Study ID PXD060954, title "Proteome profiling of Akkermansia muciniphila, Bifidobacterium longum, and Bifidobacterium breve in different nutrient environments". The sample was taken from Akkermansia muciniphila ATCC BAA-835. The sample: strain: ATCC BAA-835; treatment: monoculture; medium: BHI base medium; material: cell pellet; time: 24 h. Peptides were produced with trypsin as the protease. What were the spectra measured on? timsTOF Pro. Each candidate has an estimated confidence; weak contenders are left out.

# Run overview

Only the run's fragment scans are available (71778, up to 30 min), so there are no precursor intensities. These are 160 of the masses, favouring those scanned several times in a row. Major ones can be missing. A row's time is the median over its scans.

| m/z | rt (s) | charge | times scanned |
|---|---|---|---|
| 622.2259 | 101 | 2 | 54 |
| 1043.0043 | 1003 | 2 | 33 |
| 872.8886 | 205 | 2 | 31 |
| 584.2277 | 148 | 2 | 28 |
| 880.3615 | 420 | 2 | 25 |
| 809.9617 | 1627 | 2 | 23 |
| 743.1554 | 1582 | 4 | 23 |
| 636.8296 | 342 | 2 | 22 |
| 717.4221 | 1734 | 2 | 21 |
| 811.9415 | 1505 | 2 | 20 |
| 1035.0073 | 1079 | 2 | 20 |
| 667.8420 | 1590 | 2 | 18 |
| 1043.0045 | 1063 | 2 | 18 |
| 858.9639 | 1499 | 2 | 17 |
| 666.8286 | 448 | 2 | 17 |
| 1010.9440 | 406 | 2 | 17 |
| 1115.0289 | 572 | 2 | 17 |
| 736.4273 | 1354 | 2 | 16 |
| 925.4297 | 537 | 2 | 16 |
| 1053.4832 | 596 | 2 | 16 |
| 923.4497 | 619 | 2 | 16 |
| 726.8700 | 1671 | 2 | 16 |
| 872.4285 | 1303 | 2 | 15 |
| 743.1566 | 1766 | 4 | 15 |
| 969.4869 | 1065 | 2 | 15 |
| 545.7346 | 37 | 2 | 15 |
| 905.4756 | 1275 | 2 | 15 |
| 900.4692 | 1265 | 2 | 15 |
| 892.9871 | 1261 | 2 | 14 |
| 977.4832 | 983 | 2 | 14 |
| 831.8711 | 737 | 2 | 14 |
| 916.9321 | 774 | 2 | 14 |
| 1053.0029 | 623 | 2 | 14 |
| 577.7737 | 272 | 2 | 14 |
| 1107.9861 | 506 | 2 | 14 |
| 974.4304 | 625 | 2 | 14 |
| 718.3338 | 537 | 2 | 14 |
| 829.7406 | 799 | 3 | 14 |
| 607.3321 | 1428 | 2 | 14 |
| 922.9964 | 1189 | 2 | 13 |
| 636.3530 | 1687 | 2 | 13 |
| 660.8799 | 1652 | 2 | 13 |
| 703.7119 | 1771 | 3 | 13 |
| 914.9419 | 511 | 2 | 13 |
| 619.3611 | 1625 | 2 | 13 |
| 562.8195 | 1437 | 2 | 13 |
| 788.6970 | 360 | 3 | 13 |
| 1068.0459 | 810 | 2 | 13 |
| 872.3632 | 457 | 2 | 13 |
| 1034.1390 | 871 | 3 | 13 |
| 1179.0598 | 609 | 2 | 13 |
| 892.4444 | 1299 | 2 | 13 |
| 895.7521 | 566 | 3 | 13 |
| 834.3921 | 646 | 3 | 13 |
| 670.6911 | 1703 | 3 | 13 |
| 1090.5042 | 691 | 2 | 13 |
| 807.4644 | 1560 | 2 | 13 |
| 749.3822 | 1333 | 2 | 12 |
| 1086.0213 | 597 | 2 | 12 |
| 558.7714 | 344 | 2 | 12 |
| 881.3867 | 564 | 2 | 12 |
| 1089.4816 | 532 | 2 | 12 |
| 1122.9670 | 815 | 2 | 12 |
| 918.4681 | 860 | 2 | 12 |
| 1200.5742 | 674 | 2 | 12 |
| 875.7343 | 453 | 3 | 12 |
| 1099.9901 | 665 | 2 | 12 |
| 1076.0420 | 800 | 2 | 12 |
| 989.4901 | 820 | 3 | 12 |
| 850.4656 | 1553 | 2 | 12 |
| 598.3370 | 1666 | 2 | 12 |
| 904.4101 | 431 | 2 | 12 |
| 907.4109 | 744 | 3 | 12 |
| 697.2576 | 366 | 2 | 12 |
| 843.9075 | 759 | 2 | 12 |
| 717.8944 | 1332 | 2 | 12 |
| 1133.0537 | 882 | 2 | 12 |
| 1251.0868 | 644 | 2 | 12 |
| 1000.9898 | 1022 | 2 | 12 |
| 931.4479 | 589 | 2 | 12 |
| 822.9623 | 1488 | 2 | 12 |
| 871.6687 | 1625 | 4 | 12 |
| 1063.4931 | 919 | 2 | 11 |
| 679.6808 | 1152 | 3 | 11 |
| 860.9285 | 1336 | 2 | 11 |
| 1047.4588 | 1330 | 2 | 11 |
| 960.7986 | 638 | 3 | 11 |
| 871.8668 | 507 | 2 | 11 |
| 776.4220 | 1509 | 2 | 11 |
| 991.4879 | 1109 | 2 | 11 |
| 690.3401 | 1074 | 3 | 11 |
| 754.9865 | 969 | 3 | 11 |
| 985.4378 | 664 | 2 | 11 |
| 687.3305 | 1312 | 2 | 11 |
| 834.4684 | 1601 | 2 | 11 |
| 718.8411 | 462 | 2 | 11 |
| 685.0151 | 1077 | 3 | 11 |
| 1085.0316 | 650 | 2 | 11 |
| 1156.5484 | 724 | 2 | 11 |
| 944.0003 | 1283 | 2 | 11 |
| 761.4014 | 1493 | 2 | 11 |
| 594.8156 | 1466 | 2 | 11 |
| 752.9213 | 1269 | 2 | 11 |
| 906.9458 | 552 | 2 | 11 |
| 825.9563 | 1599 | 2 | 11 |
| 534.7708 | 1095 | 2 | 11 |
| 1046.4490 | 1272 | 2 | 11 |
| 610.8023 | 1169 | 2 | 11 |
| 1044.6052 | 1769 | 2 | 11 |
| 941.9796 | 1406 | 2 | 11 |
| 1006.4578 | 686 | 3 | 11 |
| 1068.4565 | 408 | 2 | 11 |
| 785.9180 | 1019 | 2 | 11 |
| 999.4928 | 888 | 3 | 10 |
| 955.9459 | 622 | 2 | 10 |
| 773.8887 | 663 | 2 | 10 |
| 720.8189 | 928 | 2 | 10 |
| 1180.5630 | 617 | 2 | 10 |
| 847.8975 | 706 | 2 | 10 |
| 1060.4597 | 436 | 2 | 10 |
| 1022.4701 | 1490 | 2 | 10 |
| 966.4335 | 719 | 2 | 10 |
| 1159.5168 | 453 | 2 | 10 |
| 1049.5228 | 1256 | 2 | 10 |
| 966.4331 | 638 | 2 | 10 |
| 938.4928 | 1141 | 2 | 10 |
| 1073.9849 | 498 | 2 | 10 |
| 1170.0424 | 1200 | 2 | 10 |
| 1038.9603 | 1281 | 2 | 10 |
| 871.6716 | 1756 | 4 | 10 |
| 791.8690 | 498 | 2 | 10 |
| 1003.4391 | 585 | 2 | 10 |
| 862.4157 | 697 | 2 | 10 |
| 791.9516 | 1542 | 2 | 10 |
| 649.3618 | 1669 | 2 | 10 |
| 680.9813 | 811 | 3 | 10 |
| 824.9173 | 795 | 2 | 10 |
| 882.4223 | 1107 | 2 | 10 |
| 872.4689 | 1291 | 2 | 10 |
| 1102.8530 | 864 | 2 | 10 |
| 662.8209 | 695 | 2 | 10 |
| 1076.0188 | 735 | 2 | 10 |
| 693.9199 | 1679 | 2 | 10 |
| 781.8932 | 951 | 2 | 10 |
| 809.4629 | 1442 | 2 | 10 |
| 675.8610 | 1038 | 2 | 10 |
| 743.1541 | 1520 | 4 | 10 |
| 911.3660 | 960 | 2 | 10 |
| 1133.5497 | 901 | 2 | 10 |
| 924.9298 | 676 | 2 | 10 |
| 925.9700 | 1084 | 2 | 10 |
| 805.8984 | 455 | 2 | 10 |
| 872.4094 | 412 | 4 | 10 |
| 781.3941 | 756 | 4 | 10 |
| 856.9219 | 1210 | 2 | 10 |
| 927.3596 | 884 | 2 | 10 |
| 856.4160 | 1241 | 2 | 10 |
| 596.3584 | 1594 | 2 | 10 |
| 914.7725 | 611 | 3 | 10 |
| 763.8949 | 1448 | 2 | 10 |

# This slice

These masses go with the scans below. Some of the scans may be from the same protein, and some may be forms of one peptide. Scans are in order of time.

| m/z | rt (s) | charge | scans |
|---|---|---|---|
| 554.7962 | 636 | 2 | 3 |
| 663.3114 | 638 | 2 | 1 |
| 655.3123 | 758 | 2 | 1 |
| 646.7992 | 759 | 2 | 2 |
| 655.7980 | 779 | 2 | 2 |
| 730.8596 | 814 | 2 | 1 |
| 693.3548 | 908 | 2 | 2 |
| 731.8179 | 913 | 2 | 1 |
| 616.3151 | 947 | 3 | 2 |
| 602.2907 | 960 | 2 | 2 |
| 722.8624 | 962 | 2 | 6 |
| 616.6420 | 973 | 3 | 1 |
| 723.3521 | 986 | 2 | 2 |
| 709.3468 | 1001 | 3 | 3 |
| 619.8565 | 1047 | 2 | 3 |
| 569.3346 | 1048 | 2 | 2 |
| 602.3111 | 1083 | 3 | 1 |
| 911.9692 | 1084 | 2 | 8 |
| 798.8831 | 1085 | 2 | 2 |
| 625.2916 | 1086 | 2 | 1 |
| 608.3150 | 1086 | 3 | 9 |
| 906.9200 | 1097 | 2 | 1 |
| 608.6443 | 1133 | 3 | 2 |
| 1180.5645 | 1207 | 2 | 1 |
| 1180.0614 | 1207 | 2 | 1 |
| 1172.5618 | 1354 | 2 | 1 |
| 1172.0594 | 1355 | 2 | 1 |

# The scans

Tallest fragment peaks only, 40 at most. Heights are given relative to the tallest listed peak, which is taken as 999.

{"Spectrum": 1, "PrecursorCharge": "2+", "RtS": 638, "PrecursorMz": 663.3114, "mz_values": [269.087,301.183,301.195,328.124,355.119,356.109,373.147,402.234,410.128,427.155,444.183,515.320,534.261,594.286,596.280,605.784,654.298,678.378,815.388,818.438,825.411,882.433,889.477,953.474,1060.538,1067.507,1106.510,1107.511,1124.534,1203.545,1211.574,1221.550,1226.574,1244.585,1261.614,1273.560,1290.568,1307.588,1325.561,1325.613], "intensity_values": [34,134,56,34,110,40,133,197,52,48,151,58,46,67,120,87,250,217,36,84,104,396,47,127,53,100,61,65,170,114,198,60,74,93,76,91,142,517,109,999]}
Proposed sequence: NSGNAGM(ox)YITGPK
Chance of being right: 0.99
Peak assignments: 301.183: y3 +GPK | 402.234: y4 +T | 515.320: y5 +I | 678.378: y6 +Y | 825.411: y7 +M(ox) | 882.433: y8 +G | 953.474: y9 +A | 1067.507: y10 +N | 534.261: y10^2 | 1124.534: y11 +G | 1211.574: y12 +S | 373.147: b4 | 444.183: b5 +A | 818.438: y8-CH4SO | 889.477: y9-CH4SO | 1060.538: y11-CH4SO | 1106.510: y11-H2O | 1107.511: y11-NH3 | 427.155: b5-NH3 | 654.298: prec-H2O^2 | 1325.613: prec

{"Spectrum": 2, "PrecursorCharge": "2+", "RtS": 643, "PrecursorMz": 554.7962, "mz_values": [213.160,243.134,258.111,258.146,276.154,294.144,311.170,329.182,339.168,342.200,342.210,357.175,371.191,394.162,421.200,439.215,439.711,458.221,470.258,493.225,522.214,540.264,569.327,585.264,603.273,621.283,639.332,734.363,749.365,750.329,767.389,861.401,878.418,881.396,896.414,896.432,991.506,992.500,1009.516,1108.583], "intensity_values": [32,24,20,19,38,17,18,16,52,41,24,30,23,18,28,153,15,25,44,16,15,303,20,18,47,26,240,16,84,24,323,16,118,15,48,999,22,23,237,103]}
Proposed sequence: VIEQVTYEK
Chance of being right: 0.99
Peak assignments: 276.154: y2 +EK | 439.215: y3 +Y | 540.264: y4 +T | 639.332: y5 +V | 767.389: y6 +Q | 896.432: y7 +E | 1009.516: y8 +I | 213.160: b2 +VI | 342.200: b3 +E | 470.258: b4 +Q | 569.327: b5 +V | 258.146: y2-H2O | 878.418: y7-H2O | 439.711: y7-H2O^2 | 991.506: y8-H2O | 1108.583: prec | 243.134: int(IE) | 311.170: int(QVT-H2O) | 329.182: int(QVT) | 339.168: int(EQV-H2O) | 357.175: int(EQV) | 371.191: int(IEQ) | 394.162: int(TYE) | 458.221: int(EQVT) | 493.225: int(VTYE)

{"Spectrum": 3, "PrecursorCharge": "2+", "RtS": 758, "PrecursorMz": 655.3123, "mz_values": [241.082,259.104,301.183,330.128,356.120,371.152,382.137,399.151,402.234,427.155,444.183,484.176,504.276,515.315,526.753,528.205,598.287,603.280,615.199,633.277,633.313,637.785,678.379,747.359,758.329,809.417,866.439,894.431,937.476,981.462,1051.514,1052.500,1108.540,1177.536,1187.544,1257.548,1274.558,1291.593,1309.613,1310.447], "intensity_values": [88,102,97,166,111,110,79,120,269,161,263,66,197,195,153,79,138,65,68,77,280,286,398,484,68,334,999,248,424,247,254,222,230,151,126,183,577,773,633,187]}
Compared with scan 1, the neutral mass is about 16.00 Da lighter. The peaks in common include scan 1's b5, y3, y4, y5 and y6. Shifted by that mass: scan 1's y7 to 809.417, y8 to 866.439, y9 to 937.476, y10 to 1051.514, y11 to 1108.540.
Proposed sequence: NSGNAGMYITGPK
Chance of being right: 0.99
Peak assignments: 301.183: y3 +GPK | 402.234: y4 +T | 515.315: y5 +I | 678.379: y6 +Y | 809.417: y7 +M | 866.439: y8 +G | 937.476: y9 +A | 1051.514: y10 +N | 1108.540: y11 +G | 598.287: y12^2 +S | 259.104: b3 +NSG | 444.183: b5 +NA | 356.120: b4-NH3 | 427.155: b5-NH3 | 484.176: b6-NH3 | 1309.613: prec
Likely interfering peptide: EEASFNETLDR, 2+, precursor 655.80. Ions: 330.128: b3 | 504.276: y4 | 633.313: y5 | 747.359: y6 | 894.431: y7 | 981.462: y8 | 1052.500: y9

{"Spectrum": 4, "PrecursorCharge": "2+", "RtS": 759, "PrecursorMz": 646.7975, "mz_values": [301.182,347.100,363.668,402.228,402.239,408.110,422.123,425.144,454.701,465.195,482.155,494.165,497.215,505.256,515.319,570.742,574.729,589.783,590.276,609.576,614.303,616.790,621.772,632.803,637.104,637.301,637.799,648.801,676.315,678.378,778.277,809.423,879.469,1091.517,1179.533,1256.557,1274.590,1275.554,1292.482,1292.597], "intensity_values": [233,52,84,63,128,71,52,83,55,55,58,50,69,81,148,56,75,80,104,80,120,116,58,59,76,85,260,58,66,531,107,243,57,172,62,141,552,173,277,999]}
Compared with scan 3, the neutral mass is about 17.03 Da lighter. Recurring here: scan 3's y3, y4, y5, y6 and y7. Shifted by that mass, divided by the ion's charge: that scan's y11 to 1091.517, y12^2 to 589.783.
Proposed sequence: NSGN(-nh3)AGMYITGPK
Chance of being right: 0.70
Peak assignments: 301.182: y3 +GPK | 402.239: y4 +T | 515.319: y5 +I | 678.378: y6 +Y | 809.423: y7 +M | 1091.517: y11 | 589.783: y12^2 +S | 778.277: b8 | 637.799: prec-H2O^2 | 1292.597: prec

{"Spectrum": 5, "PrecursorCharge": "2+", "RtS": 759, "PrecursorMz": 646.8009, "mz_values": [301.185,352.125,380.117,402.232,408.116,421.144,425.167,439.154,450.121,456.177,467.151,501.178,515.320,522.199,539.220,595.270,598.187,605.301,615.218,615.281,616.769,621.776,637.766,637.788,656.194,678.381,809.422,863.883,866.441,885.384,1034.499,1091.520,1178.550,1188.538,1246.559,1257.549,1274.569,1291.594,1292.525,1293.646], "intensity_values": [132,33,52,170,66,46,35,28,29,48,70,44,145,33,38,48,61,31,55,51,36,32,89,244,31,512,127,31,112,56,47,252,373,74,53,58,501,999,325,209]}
Relative to scan 3, this peptide measures about 17.02 Da lighter. The peaks in common include scan 3's y3, y4, y5, y6, y7 and y8. Shifted by that mass: that scan's y10 to 1034.499, y11 to 1091.520.
Proposed sequence: NSGN(-nh3)AGMYITGPK
Chance of being right: 0.70
Peak assignments: 301.185: y3 +GPK | 402.232: y4 +T | 515.320: y5 +I | 678.381: y6 +Y | 809.422: y7 +M | 866.441: y8 +G | 1034.499: y10 +N(-nh3)A | 1091.520: y11 +G | 1178.550: y12 +S | 615.218: b7 | 467.151: b6-NH3 | 598.187: b7-NH3 | 637.788: prec-H2O^2

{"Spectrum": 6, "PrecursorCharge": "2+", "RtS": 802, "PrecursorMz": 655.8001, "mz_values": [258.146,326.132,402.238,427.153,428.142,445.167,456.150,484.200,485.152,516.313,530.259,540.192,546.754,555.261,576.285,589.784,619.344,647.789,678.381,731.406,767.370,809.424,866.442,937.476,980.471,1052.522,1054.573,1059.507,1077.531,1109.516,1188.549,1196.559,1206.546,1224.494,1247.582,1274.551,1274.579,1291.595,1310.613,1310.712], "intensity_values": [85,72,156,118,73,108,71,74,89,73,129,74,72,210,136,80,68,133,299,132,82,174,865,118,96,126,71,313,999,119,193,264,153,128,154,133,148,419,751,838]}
Against scan 3, the neutral mass is about 0.98 Da heavier. Shared peaks include that scan's y4, y6, y7, y8 and y9. Shifted by that mass: scan 3's b5 to 445.167, y11 to 1109.516.
Proposed sequence: NSGN(deam)AGMYITGPK
Chance of being right: 0.85
Peak assignments: 402.238: y4 | 678.381: y6 +YI | 809.424: y7 +M | 866.442: y8 +G | 937.476: y9 +A | 1052.522: y10 +N(deam) | 1109.516: y11 +G | 555.261: y11^2 | 1196.559: y12 +S | 445.167: b5 | 546.754: y11-NH3^2 | 589.784: y12-H2O^2 | 427.153: b5-H2O | 428.142: b5-NH3

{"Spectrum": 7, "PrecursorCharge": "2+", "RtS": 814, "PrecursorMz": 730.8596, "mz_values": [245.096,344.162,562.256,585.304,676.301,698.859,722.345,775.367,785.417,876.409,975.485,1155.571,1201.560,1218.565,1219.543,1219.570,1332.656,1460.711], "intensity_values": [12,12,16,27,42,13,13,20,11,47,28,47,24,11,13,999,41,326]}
Proposed sequence: AGIPM(ox)VTVNDSGGAR
Chance of being right: 0.99
Peak assignments: 562.256: y6 | 676.301: y7 +N | 775.367: y8 +V | 876.409: y9 +T | 975.485: y10 +V | 1219.570: y12 +PM(ox) | 1332.656: y13 +I | 585.304: b6 | 785.417: b8 +TV | 1155.571: y12-CH4SO | 1201.560: y12-H2O | 698.859: prec-CH4SO^2 | 722.345: prec-NH3^2 | 1460.711: prec | 245.096: int(PM(ox)) | 344.162: int(PM(ox)V)

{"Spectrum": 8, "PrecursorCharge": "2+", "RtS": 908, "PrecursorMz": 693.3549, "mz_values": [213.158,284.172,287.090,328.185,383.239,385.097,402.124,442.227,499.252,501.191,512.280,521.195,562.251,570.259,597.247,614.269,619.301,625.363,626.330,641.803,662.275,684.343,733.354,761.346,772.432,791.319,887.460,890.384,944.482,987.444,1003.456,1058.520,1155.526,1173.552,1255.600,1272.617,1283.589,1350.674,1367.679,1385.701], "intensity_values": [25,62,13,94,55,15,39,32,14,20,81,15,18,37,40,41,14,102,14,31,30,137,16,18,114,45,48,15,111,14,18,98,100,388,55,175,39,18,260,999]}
Proposed sequence: LVDNGDFLEVHK
Chance of being right: 0.99
Peak assignments: 284.172: y2 +HK | 383.239: y3 +V | 512.280: y4 +E | 625.363: y5 +L | 772.432: y6 +F | 887.460: y7 +D | 944.482: y8 +G | 1058.520: y9 +N | 1173.552: y10 +D | 1272.617: y11 +V | 213.158: b2 +LV | 328.185: b3 +D | 442.227: b4 +N | 499.252: b5 +G | 614.269: b6 +D | 761.346: b7 +F | 1003.456: b9 +LE | 1155.526: y10-H2O | 1255.600: y11-NH3 | 597.247: b6-NH3 | 733.354: a7 | 684.343: prec-H2O^2 | 1385.701: prec | 402.124: int(DNGD)

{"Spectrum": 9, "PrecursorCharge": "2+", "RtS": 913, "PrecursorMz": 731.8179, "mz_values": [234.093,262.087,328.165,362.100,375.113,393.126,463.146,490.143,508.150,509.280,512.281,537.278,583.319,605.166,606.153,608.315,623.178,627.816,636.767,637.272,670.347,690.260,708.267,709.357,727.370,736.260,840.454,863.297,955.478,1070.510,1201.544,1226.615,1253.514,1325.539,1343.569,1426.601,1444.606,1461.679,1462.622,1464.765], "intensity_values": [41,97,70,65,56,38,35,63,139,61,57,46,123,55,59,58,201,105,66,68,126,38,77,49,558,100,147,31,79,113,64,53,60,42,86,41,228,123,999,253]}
Proposed sequence: C(cam)TMDDIGSAAIHAT
Chance of being right: 0.99
Peak assignments: 328.165: y3 +HAT | 512.281: y5 +AI | 583.319: y6 +A | 670.347: y7 +S | 727.370: y8 +G | 840.454: y9 +I | 955.478: y10 +D | 1070.510: y11 +D | 1201.544: y12 +M | 262.087: b2 +C(cam)T | 393.126: b3 +M | 508.150: b4 +D | 623.178: b5 +D | 736.260: b6 +I | 636.767: b12^2 | 1343.569: b13 +A | 709.357: y8-H2O | 375.113: b3-H2O | 490.143: b4-H2O | 605.166: b5-H2O | 1325.539: b13-H2O | 234.093: a2 | 708.267: a6 | 1462.622: prec | 362.100: int(MDD) | 463.146: int(TMDD) | 637.272: b12^2 M+1

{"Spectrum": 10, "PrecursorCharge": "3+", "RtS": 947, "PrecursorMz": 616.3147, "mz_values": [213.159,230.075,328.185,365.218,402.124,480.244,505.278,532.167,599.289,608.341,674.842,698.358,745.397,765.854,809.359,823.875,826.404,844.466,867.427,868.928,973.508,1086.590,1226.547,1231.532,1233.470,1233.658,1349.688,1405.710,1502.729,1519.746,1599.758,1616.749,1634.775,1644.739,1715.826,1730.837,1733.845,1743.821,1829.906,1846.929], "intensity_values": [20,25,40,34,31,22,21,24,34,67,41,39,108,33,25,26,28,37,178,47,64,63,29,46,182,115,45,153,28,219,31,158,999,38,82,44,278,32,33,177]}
Against scan 8, the neutral mass is about 461.23 Da heavier. Shared peaks include that scan's b2 and b3. Moved by the same mass: scan 8's y2 to 745.397 (y6 here), y3 to 844.466 (y7 here), y4 to 973.508 (y8 here), y5 to 1086.590 (y9 here), y6 to 1233.658 (y10 here).
Proposed sequence: LVDNGDFLEVHKDFAK
Chance of being right: 0.99
Peak assignments: 365.218: y3 +FAK | 480.244: y4 +D | 608.341: y5 +K | 745.397: y6 +H | 844.466: y7 +V | 973.508: y8 +E | 1086.590: y9 +L | 1233.658: y10 +F | 674.842: y11^2 +D | 1405.710: y12 +G | 1519.746: y13 +N | 1634.775: y14 +D | 1733.845: y15 +V | 867.427: y15^2 | 213.159: b2 +LV | 328.185: b3 +D | 1502.729: y13-NH3 | 1715.826: y15-H2O | 1349.688: b12-H2O | 1846.929: prec | 230.075: int(DN) | 402.124: int(DNGD)

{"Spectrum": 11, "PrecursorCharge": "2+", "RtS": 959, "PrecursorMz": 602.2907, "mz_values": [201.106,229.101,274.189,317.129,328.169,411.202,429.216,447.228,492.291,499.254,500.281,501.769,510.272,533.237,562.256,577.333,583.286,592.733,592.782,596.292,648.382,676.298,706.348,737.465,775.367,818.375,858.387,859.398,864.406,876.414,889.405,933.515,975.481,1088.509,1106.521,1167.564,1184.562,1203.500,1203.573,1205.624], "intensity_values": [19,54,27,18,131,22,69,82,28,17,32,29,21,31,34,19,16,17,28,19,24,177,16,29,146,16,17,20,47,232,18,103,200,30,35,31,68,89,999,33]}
Against scan 7, the neutral mass is about 257.14 Da lighter. Recurring here: scan 7's y6, y7, y8, y9 and y10. Shifted by that mass: scan 7's b6 to 328.169 (b3 here).
Proposed sequence: PMVTVNDSGGAR
Chance of being right: 0.99
Peak assignments: 447.228: y5 | 562.256: y6 +D | 676.298: y7 +N | 775.367: y8 +V | 876.414: y9 +T | 975.481: y10 +V | 1106.521: y11 +M | 229.101: b2 +PM | 328.169: b3 +V | 429.216: b4 +T | 1088.509: y11-H2O | 411.202: b4-H2O | 510.272: b5-H2O | 201.106: a2 | 1203.573: prec

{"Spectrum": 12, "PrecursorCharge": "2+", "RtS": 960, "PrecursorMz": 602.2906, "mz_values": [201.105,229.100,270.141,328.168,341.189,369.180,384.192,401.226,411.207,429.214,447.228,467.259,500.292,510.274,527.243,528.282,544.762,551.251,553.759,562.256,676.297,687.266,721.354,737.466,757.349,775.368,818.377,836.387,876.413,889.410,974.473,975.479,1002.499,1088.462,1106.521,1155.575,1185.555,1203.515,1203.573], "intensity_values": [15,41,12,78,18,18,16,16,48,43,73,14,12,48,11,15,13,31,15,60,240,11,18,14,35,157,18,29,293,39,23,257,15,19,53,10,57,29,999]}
Same precursor as scan 11 and at about the same time. The peaks in common include scan 11's b4, y5, y6, y7, y8, y9, y10 and y11.
Proposed sequence: PMVTVNDSGGAR
Chance of being right: 0.99
Peak assignments: 447.228: y5 | 562.256: y6 +D | 676.297: y7 +N | 775.368: y8 +V | 876.413: y9 +T | 975.479: y10 +V | 1106.521: y11 +M | 553.759: y11^2 | 229.100: b2 +PM | 328.168: b3 +V | 429.214: b4 +T | 528.282: b5 +V | 757.349: b7 +ND | 544.762: y11-H2O^2 | 411.207: b4-H2O | 510.274: b5-H2O | 201.105: a2 | 1203.573: prec

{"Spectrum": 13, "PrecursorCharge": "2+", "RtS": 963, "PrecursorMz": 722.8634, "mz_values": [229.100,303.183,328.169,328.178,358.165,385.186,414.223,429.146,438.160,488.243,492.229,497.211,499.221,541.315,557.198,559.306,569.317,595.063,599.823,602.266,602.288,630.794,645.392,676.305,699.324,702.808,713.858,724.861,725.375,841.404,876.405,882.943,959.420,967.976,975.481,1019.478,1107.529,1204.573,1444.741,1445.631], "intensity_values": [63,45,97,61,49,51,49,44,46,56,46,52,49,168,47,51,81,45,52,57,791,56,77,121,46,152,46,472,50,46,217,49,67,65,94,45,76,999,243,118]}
Compared with scan 7, the neutral mass is about 15.99 Da lighter. The peaks in common include that scan's y7, y9 and y10. Shifted by that mass: that scan's b6 to 569.317.
Proposed sequence: AGIPMVTVNDSGGAR
Chance of being right: 0.90
Peak assignments: 303.183: y3 +GAR | 676.305: y7 | 876.405: y9 +TV | 975.481: y10 +V | 488.243: y10^2 | 602.288: y12^2 +PM | 569.317: b6 | 541.315: a6 | 713.858: prec-H2O^2 | 328.169: int(PMV)

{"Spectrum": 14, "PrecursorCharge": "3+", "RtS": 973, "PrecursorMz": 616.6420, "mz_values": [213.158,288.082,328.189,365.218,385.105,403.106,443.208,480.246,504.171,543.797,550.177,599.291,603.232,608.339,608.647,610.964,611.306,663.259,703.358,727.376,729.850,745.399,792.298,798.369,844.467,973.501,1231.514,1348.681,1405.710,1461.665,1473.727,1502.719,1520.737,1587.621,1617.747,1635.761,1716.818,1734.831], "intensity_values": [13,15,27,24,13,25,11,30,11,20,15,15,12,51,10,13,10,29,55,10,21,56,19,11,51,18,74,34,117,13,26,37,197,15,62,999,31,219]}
Proposed sequence: LVDDGDFLEVHKDFAK
Chance of being right: 0.99
Peak assignments: 365.218: y3 +FAK | 480.246: y4 +D | 608.339: y5 +K | 745.399: y6 +H | 844.467: y7 +V | 973.501: y8 +E | 543.797: y9^2 +L | 1348.681: y11 +DF | 1405.710: y12 +G | 703.358: y12^2 | 1520.737: y13 +D | 1635.761: y14 +D | 1734.831: y15 +V | 213.158: b2 +LV | 328.189: b3 +D | 443.208: b4 +D | 1502.719: y13-H2O | 1617.747: y14-H2O | 1716.818: y15-H2O | 610.964: prec-NH3^3 | 288.082: int(DDG) | 403.106: int(DDGD)

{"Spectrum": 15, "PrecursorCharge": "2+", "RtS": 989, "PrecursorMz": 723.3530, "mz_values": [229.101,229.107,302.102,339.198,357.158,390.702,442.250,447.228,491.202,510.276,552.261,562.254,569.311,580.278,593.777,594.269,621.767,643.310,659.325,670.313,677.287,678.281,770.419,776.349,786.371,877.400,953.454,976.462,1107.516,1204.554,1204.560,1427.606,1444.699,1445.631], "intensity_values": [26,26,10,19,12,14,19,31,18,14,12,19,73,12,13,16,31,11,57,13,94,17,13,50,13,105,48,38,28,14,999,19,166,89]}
Compared with scan 13, the neutral mass is about 0.98 Da heavier. The peaks in common include that scan's b6. Shifted by that mass: scan 13's y7 to 677.287, y9 to 877.400, y10 to 976.462.
Proposed sequence: AGIPMVTVN(deam)DSGGAR
Chance of being right: 0.99
Peak assignments: 447.228: y5 | 562.254: y6 +D | 677.287: y7 +N(deam) | 776.349: y8 +V | 877.400: y9 +T | 976.462: y10 +V | 1107.516: y11 +M | 1204.560: y12 +P | 659.325: y13^2 +I | 339.198: b4 | 569.311: b6 +MV | 593.777: y12-H2O^2 | 594.269: y12-NH3^2 | 229.101: int(PM) | 643.310: int(PMVTVN(deam))

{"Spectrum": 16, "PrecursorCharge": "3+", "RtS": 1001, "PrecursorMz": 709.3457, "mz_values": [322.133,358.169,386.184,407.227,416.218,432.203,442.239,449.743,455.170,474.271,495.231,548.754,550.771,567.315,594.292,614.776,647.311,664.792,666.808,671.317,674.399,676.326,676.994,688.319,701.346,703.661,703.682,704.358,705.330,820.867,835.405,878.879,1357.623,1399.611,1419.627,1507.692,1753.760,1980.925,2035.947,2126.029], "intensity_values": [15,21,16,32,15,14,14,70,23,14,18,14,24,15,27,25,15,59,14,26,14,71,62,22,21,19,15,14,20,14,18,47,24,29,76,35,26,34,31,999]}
Proposed sequence: VSGNVHFVADSDAHAMDILK
Chance of being right: 0.80
Peak assignments: 449.743: y8^2 | 550.771: y10^2 +SD | 835.405: y15^2 | 647.311: y18^3 +GNV | 676.326: y19^3 +S | 358.169: b4 | 594.292: b6 +VH | 614.776: b12^2 | 1507.692: b15 +AHA | 1753.760: b17 +MD | 548.754: b11-NH3^2 | 1419.627: b14-NH3 | 703.682: prec-NH3^3 | 2126.029: prec

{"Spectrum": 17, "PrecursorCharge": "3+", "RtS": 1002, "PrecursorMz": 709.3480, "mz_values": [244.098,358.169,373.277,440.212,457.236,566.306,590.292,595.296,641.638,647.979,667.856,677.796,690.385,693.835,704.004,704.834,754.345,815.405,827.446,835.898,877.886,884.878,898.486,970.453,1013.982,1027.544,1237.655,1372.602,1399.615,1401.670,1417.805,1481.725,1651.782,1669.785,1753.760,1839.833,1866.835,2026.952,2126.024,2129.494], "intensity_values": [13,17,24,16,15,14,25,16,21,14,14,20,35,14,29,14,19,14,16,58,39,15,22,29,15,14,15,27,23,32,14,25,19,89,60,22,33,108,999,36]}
Proposed sequence: VSGNVHFVADSDAHAMDILK
Chance of being right: 0.99
Peak assignments: 373.277: y3 +ILK | 690.385: y6 +AMD | 827.446: y7 +H | 898.486: y8 +A | 1669.785: y15 | 970.453: y18^2 +GNV | 2026.952: y19 +S | 1013.982: y19^2 | 358.169: b4 | 457.236: b5 +V | 754.345: b15^2 | 1753.760: b17 +MD | 1866.835: b18 +I | 1651.782: y15-H2O | 440.212: b5-NH3 | 2126.024: prec

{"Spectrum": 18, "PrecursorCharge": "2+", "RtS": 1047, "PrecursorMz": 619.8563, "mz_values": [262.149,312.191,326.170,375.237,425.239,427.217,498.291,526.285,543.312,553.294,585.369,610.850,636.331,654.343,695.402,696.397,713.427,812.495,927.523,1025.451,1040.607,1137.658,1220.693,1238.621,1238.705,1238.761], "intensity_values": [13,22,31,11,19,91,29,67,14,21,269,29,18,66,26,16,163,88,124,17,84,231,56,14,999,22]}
Proposed sequence: TPLDVQPIISR
Chance of being right: 0.99
Peak assignments: 262.149: y2 +SR | 375.237: y3 +I | 585.369: y5 +PI | 713.427: y6 +Q | 812.495: y7 +V | 927.523: y8 +D | 1040.607: y9 +L | 1137.658: y10 +P | 312.191: b3 +TPL | 427.217: b4 +D | 526.285: b5 +V | 654.343: b6 +Q | 696.397: y6-NH3 | 636.331: b6-H2O | 498.291: a5 | 610.850: prec-H2O^2 | 1238.705: prec | 326.170: int(PLD) | 425.239: int(PLDV) | 553.294: int(PLDVQ)

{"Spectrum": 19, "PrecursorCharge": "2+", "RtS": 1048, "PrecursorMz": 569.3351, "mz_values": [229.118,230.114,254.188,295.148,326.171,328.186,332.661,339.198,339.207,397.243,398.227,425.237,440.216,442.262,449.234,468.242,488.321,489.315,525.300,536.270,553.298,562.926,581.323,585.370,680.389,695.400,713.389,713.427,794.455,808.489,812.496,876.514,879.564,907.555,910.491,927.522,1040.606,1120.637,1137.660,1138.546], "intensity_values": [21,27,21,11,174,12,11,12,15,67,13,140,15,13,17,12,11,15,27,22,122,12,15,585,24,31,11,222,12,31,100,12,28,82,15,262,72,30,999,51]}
Relative to scan 18, the neutral mass is about 101.04 Da lighter. Recurring here: that scan's y5, y6, y7, y8 and y9. Moved by the same mass: that scan's b4 to 326.171 (b3 here), b5 to 425.237 (b4 here), b6 to 553.298 (b5 here).
Proposed sequence: PLDVQPIISR
Chance of being right: 0.99
Peak assignments: 488.321: y4 | 585.370: y5 +P | 713.427: y6 +Q | 812.496: y7 +V | 927.522: y8 +D | 1040.606: y9 +L | 326.171: b3 +PLD | 425.237: b4 +V | 553.298: b5 +Q | 876.514: b8 +PII | 910.491: y8-NH3 | 536.270: b5-NH3 | 397.243: a4 | 525.300: a5 | 1137.660: prec | 229.118: int(LD) | 328.186: int(LDV) | 440.216: int(DVQP)

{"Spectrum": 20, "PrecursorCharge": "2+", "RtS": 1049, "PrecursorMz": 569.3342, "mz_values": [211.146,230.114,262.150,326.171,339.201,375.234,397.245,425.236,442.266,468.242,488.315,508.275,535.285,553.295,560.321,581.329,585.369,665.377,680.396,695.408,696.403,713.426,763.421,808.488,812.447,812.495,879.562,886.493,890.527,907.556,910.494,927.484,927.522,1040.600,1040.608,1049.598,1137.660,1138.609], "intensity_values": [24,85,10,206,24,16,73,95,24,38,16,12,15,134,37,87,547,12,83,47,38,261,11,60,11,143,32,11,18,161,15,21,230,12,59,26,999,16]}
The same precursor as scan 19 and at about the same time. The peaks in common include scan 19's b4, b5, y4, y5, y6, y7, y8 and y9.
Proposed sequence: PLDVQPIISR
Chance of being right: 0.99
Peak assignments: 262.150: y2 +SR | 375.234: y3 +I | 488.315: y4 +I | 585.369: y5 +P | 713.426: y6 +Q | 812.495: y7 +V | 927.522: y8 +D | 1040.608: y9 +L | 211.146: b2 +PL | 326.171: b3 +D | 425.236: b4 +V | 553.295: b5 +Q | 695.408: y6-H2O | 696.403: y6-NH3 | 910.494: y8-NH3 | 535.285: b5-H2O | 397.245: a4 | 560.321: prec-H2O^2 | 1137.660: prec | 339.201: int(QPI)

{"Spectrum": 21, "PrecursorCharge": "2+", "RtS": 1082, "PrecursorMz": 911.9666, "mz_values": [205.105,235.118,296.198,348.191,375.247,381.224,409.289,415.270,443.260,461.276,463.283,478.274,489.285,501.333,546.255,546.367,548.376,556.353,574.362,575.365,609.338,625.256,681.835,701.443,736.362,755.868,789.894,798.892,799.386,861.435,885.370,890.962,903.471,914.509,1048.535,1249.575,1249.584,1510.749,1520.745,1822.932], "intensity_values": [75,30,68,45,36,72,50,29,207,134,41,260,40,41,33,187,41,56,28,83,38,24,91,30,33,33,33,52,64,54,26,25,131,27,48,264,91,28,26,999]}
Proposed sequence: LLSFLPSNNTEEPPHK
Chance of being right: 0.90
Peak assignments: 381.224: y3 +PHK | 478.274: y4 +P | 736.362: y6 +EE | 1249.584: y11 | 681.835: y12^2 +L | 798.892: y14^2 +SF | 461.276: b4 | 574.362: b5 +L | 296.198: b3-H2O | 443.260: b4-H2O | 556.353: b5-H2O | 546.367: a5 | 1822.932: prec | 348.191: int(LSF)

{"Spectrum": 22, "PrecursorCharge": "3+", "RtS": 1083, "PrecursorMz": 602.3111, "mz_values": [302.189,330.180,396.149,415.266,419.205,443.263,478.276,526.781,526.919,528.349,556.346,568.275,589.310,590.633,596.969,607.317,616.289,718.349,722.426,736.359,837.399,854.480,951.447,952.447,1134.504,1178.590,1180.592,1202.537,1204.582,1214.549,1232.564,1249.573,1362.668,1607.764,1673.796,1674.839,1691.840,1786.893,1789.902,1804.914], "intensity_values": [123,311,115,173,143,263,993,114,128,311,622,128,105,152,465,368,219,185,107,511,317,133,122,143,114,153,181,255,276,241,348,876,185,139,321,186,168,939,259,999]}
Relative to scan 21, this peptide measures about 18.01 Da lighter. Recurring here: that scan's y4, y6 and y11. Moved by the same mass: scan 21's b4 to 443.263, b5 to 556.346.
Proposed sequence: LLS(-h2o)FLPSNNTEEPPHK
Chance of being right: 0.75
Close rivals: LLSFLPS(-h2o)NNTEEPPHK (0.10)
The doubt is over which residue is modified.
Peak assignments (best match): 478.276: y4 | 607.317: y5 +E | 736.359: y6 +E | 837.399: y7 +T | 419.205: y7^2 | 951.447: y8 +N | 1249.573: y11 +PSN | 1362.668: y12 +L | 526.919: y14^3 +S(-h2o)F | 1691.840: y15 +L | 443.263: b4 | 556.346: b5 +L | 854.480: b8 +PSN | 589.310: y5-H2O | 718.349: y6-H2O | 1134.504: y10-H2O | 616.289: y11-H2O^2 | 722.426: b7-H2O | 1180.592: b11-H2O | 415.266: a4 | 528.349: a5 | 1804.914: prec | 330.180: int(LS(-h2o)F) | 952.447: y8 M+1

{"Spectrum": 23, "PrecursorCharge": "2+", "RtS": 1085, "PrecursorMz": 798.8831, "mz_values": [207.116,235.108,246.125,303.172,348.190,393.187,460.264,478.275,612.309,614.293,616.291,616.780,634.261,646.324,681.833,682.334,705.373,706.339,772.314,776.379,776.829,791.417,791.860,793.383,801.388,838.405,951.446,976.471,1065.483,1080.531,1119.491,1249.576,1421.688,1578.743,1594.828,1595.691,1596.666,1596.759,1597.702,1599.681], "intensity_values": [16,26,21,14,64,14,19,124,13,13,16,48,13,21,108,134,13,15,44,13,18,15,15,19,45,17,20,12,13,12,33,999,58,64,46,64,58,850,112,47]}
Relative to scan 21, this peptide measures about 226.17 Da lighter. Recurring here: scan 21's y4, y11 and y12^2. Shifted by that mass: that scan's b4 to 235.108 (b2 here), b5 to 348.190 (b3 here).
Proposed sequence: SFLPSNNTEEPPHK
Chance of being right: 0.85
Peak assignments: 478.275: y4 | 951.446: y8 | 1065.483: y9 +N | 1249.576: y11 +PS | 681.833: y12^2 +L | 235.108: b2 +SF | 348.190: b3 +L | 1119.491: b10 | 460.264: y4-H2O | 616.291: y11-H2O^2 | 616.780: y11-NH3^2 | 1596.759: prec | 682.334: y12^2 M+1

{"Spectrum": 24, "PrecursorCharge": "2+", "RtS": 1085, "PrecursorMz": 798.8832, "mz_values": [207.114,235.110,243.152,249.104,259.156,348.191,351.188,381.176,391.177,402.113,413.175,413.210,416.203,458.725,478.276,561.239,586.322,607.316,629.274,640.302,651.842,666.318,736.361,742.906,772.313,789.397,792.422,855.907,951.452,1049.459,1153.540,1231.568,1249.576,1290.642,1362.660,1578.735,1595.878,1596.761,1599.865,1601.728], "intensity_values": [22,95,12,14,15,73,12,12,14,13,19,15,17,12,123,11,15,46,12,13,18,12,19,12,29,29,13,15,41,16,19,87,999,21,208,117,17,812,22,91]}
The same precursor as scan 23 and at about the same time. Recurring here: scan 23's b2, b3, y4, y8 and y11.
Proposed sequence: SFLPSNNTEEPPHK
Chance of being right: 0.90
Peak assignments: 478.276: y4 | 607.316: y5 +E | 736.361: y6 +E | 951.452: y8 +NT | 1249.576: y11 +PSN | 1362.660: y12 +L | 235.110: b2 +SF | 348.191: b3 +L | 1231.568: y11-H2O | 207.114: a2 | 1596.761: prec | 413.175: int(PSNN)

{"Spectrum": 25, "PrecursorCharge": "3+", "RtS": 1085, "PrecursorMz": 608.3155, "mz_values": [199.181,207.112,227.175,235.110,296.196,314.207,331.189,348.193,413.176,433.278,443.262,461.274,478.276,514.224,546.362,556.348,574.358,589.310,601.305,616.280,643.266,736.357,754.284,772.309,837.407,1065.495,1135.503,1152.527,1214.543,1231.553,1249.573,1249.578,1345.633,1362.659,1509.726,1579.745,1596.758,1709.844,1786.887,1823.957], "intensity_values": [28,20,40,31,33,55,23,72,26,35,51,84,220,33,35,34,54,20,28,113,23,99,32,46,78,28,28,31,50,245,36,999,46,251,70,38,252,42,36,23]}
The same neutral mass as scan 21, at another charge and at about the same time. The peaks in common include scan 21's b4, b5, y4, y6 and y11.
Proposed sequence: LLSFLPSNNTEEPPHK
Chance of being right: 0.99
Peak assignments: 478.276: y4 | 736.357: y6 +EE | 837.407: y7 +T | 1065.495: y9 +NN | 1152.527: y10 +S | 1249.578: y11 +P | 1362.659: y12 +L | 1509.726: y13 +F | 1596.758: y14 +S | 1709.844: y15 +L | 227.175: b2 +LL | 314.207: b3 +S | 461.274: b4 +F | 574.358: b5 +L | 589.310: y5-H2O | 1135.503: y10-NH3 | 1345.633: y12-NH3 | 1579.745: y14-NH3 | 296.196: b3-H2O | 443.262: b4-H2O | 556.348: b5-H2O | 199.181: a2 | 433.278: a4 | 546.362: a5 | 348.193: int(LSF) | 413.176: int(PSNN) | 514.224: int(PSNNT) | 643.266: int(PSNNTE)

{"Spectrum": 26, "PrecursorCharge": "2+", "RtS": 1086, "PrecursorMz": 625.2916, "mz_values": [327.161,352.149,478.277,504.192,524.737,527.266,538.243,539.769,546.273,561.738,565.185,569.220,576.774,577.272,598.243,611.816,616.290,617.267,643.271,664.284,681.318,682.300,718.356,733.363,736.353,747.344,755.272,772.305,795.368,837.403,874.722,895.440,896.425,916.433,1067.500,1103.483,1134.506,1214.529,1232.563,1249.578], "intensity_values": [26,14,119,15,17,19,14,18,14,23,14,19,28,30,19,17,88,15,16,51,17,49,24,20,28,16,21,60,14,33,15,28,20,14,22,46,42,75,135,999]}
Compared with scan 25, the neutral mass is about 573.36 Da lighter. Shared peaks include scan 25's y4, y6 and y7.
Proposed sequence: PSNNTEEPPHK
Chance of being right: 0.99
Peak assignments: 478.277: y4 | 736.353: y6 +EE | 837.403: y7 +T | 576.774: y10^2 +SNN | 643.271: b6 | 772.305: b7 +E | 1103.483: b10 +PPH | 718.356: y6-H2O | 524.737: y9-NH3^2 | 1134.506: y10-H2O | 755.272: b7-NH3 | 616.290: prec-H2O^2 | 1249.578: prec | 577.272: y10^2 M+1

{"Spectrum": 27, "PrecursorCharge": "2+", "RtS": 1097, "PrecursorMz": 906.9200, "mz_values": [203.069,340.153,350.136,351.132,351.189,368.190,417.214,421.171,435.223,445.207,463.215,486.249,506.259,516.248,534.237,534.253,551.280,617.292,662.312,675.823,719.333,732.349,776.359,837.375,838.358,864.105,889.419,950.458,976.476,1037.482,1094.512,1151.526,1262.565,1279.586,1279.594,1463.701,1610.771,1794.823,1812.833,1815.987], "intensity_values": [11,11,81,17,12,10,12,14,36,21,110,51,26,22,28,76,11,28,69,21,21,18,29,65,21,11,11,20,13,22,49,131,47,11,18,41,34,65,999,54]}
Proposed sequence: SDFLAQGGSLGYMHAMK
Chance of being right: 0.99
Peak assignments: 486.249: y4 | 617.292: y5 +M | 837.375: y7 +GY | 950.458: y8 +L | 1037.482: y9 +S | 1094.512: y10 +G | 1151.526: y11 +G | 1279.594: y12 +Q | 675.823: y13^2 +A | 1463.701: y14 +L | 732.349: y14^2 | 1610.771: y15 +F | 203.069: b2 +SD | 350.136: b3 +F | 463.215: b4 +L | 534.253: b5 +A | 662.312: b6 +Q | 719.333: b7 +G | 776.359: b8 +G | 976.476: b10 +SL | 1262.565: y12-NH3 | 445.207: b4-H2O | 516.248: b5-H2O | 435.223: a4 | 506.259: a5 | 1812.833: prec

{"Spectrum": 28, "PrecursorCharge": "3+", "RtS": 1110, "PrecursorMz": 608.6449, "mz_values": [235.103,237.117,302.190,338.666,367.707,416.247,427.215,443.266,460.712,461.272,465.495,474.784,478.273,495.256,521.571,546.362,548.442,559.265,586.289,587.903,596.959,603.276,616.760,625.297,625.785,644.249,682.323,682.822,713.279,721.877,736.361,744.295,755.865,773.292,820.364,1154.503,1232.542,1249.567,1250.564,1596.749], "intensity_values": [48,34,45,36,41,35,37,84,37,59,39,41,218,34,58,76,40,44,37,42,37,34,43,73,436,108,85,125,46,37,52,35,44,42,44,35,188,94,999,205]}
Relative to scan 25, the neutral mass is about 0.99 Da heavier. Recurring here: scan 25's b4, y4 and y6. Shifted by that mass: scan 25's y11 to 1250.564.
Proposed sequence: LLSFLPSN(deam)NTEEPPHK
Chance of being right: 0.50
Close rivals: LLSFLPSNN(deam)TEEPPHK (0.35)
The doubt is over which residue is modified.
Peak assignments (best match): 478.273: y4 | 736.361: y6 +EE | 1250.564: y11 | 625.785: y11^2 | 682.323: y12^2 +L | 755.865: y13^2 +F | 461.272: b4 | 1232.542: y11-H2O | 443.266: b4-H2O | 644.249: int(PSN(deam)NTE) | 682.822: y12^2 M+1

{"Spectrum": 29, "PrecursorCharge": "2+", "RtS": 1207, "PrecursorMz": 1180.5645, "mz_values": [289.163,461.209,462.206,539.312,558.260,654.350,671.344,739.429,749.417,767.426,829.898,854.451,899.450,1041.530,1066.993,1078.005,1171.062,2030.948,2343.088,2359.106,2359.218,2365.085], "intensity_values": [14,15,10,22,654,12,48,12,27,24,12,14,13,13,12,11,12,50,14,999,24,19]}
Proposed sequence: LNTPLDLSADEGM(ox)SDLIPGDNR with an M+1 precursor
Chance of being right: 0.90
Peak assignments: 289.163: y2 +NR | 461.209: y4 +GD | 558.260: y5 +P | 671.344: y6 +I | 899.450: y8 +DL | 2030.948: y19 | 539.312: b5 | 654.350: b6 +D | 767.426: b7 +L | 854.451: b8 +S | 749.417: b7-H2O | 739.429: a7 | 1171.062: prec-H2O^2 | 2359.106: prec

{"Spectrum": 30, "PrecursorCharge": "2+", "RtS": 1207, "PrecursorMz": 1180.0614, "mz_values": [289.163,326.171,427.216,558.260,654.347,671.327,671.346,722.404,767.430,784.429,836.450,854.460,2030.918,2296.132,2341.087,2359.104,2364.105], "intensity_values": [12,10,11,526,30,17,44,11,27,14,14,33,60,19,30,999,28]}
Proposed sequence: LNTPLDLSADEGM(ox)SDLIPGDNR
Chance of being right: 0.90
Peak assignments: 289.163: y2 +NR | 558.260: y5 +PGD | 671.346: y6 +I | 784.429: y7 +L | 2030.918: y19 | 654.347: b6 | 767.430: b7 +L | 854.460: b8 +S | 836.450: b8-H2O | 2359.104: prec | 326.171: int(PLD) | 427.216: int(TPLD)

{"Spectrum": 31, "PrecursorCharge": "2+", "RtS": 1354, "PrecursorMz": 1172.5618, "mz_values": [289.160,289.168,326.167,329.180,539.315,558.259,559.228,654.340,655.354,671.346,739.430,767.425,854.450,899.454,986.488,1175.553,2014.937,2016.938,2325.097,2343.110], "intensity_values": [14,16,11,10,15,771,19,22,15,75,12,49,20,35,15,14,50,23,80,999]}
Proposed sequence: LNTPLDLSADEGMSDLIPGDNR with an M+1 precursor
Chance of being right: 0.90
Peak assignments: 289.160: y2 +NR | 558.259: y5 +PGD | 671.346: y6 +I | 899.454: y8 +DL | 986.488: y9 +S | 2014.937: y19 | 329.180: b3 +LNT | 539.315: b5 +PL | 654.340: b6 +D | 767.425: b7 +L | 854.450: b8 +S | 739.430: a7 | 2343.110: prec | 326.167: int(PLD)

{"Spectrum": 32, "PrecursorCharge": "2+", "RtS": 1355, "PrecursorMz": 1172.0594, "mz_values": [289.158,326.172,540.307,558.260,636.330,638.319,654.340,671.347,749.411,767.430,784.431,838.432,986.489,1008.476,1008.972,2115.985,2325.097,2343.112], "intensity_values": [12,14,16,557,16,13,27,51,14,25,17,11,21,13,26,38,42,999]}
Compared with scan 30, the neutral mass is about 16.00 Da lighter. Shared peaks include scan 30's b6, b7, y2, y5, y6 and y7.
Proposed sequence: LNTPLDLSADEGMSDLIPGDNR
Chance of being right: 0.90
Peak assignments: 289.158: y2 +NR | 558.260: y5 +PGD | 671.347: y6 +I | 784.431: y7 +L | 986.489: y9 +SD | 2115.985: y20 | 654.340: b6 | 767.430: b7 +L | 636.330: b6-H2O | 2343.112: prec | 326.172: int(PLD)

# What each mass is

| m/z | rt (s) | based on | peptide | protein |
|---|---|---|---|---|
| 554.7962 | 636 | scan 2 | VIEQVTYEK | Carboxyl transferase (B2UM96) |
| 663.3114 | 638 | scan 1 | NSGNAGM(ox)YITGPK | Carboxyl transferase (B2UM96) |
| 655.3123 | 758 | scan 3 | NSGNAGMYITGPK | Carboxyl transferase (B2UM96) |
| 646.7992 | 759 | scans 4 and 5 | NSGN(-nh3)AGMYITGPK (uncertain) | Carboxyl transferase (B2UM96), if the peptide is right |
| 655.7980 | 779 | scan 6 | NSGN(deam)AGMYITGPK | Carboxyl transferase (B2UM96) |
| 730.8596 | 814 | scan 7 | AGIPM(ox)VTVNDSGGAR | Carboxyl transferase (B2UM96) |
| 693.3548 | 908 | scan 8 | LVDNGDFLEVHK | Carboxyl transferase (B2UM96) |
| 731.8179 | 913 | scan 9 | C(cam)TMDDIGSAAIHAT | Carboxyl transferase (B2UM96) |
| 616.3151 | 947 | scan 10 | LVDNGDFLEVHKDFAK | Carboxyl transferase (B2UM96) |
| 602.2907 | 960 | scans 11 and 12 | PMVTVNDSGGAR | Carboxyl transferase (B2UM96) |
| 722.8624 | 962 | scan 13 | AGIPMVTVNDSGGAR | Carboxyl transferase (B2UM96) |
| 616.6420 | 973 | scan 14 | LVDDGDFLEVHKDFAK | Carboxyl transferase (B2UM96) (or a close relative) |
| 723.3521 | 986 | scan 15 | AGIPMVTVN(deam)DSGGAR | Carboxyl transferase (B2UM96) |
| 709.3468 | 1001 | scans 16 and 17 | VSGNVHFVADSDAHAMDILK | Carboxyl transferase (B2UM96) |
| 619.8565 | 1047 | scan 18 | TPLDVQPIISR | Carboxyl transferase (B2UM96) |
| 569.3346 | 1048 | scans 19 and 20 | PLDVQPIISR | Carboxyl transferase (B2UM96) |
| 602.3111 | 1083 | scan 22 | LLS(-h2o)FLPSNNTEEPPHK (site uncertain) | Carboxyl transferase (B2UM96) |
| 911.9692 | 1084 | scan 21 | LLSFLPSNNTEEPPHK | Carboxyl transferase (B2UM96) |
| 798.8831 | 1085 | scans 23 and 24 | SFLPSNNTEEPPHK | Carboxyl transferase (B2UM96) |
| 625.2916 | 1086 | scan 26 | PSNNTEEPPHK | Carboxyl transferase (B2UM96) |
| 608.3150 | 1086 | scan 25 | LLSFLPSNNTEEPPHK | Carboxyl transferase (B2UM96) |
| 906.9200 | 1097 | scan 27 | SDFLAQGGSLGYMHAMK | Carboxyl transferase (B2UM96) |
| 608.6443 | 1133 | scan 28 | LLSFLPSN(deam)NTEEPPHK (site uncertain) | Carboxyl transferase (B2UM96) |
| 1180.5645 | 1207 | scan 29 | LNTPLDLSADEGM(ox)SDLIPGDNR with an M+1 precursor | Carboxyl transferase (B2UM96) |
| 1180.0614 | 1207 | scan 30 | LNTPLDLSADEGM(ox)SDLIPGDNR | Carboxyl transferase (B2UM96) |
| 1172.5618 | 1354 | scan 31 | LNTPLDLSADEGMSDLIPGDNR with an M+1 precursor | Carboxyl transferase (B2UM96) |
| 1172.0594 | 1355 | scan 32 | LNTPLDLSADEGMSDLIPGDNR | Carboxyl transferase (B2UM96) |

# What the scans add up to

- Scans 1, 2, 3, 6, 7, 8, 9, 10, 11, 12, 13, 14, 15, 17, 18, 19, 20, 21, 22, 23, 24, 25, 26, 27, 28, 29, 30, 31 and 32: 16 peptides of Carboxyl transferase (Amuc_0201, B2UM96). These scans cover residues 94-110, 121-135, 188-243 and 245-309 of its 521 residues. 1 of the peptides could also come from a close relative. Scans 4, 5 and 16 may belong here too.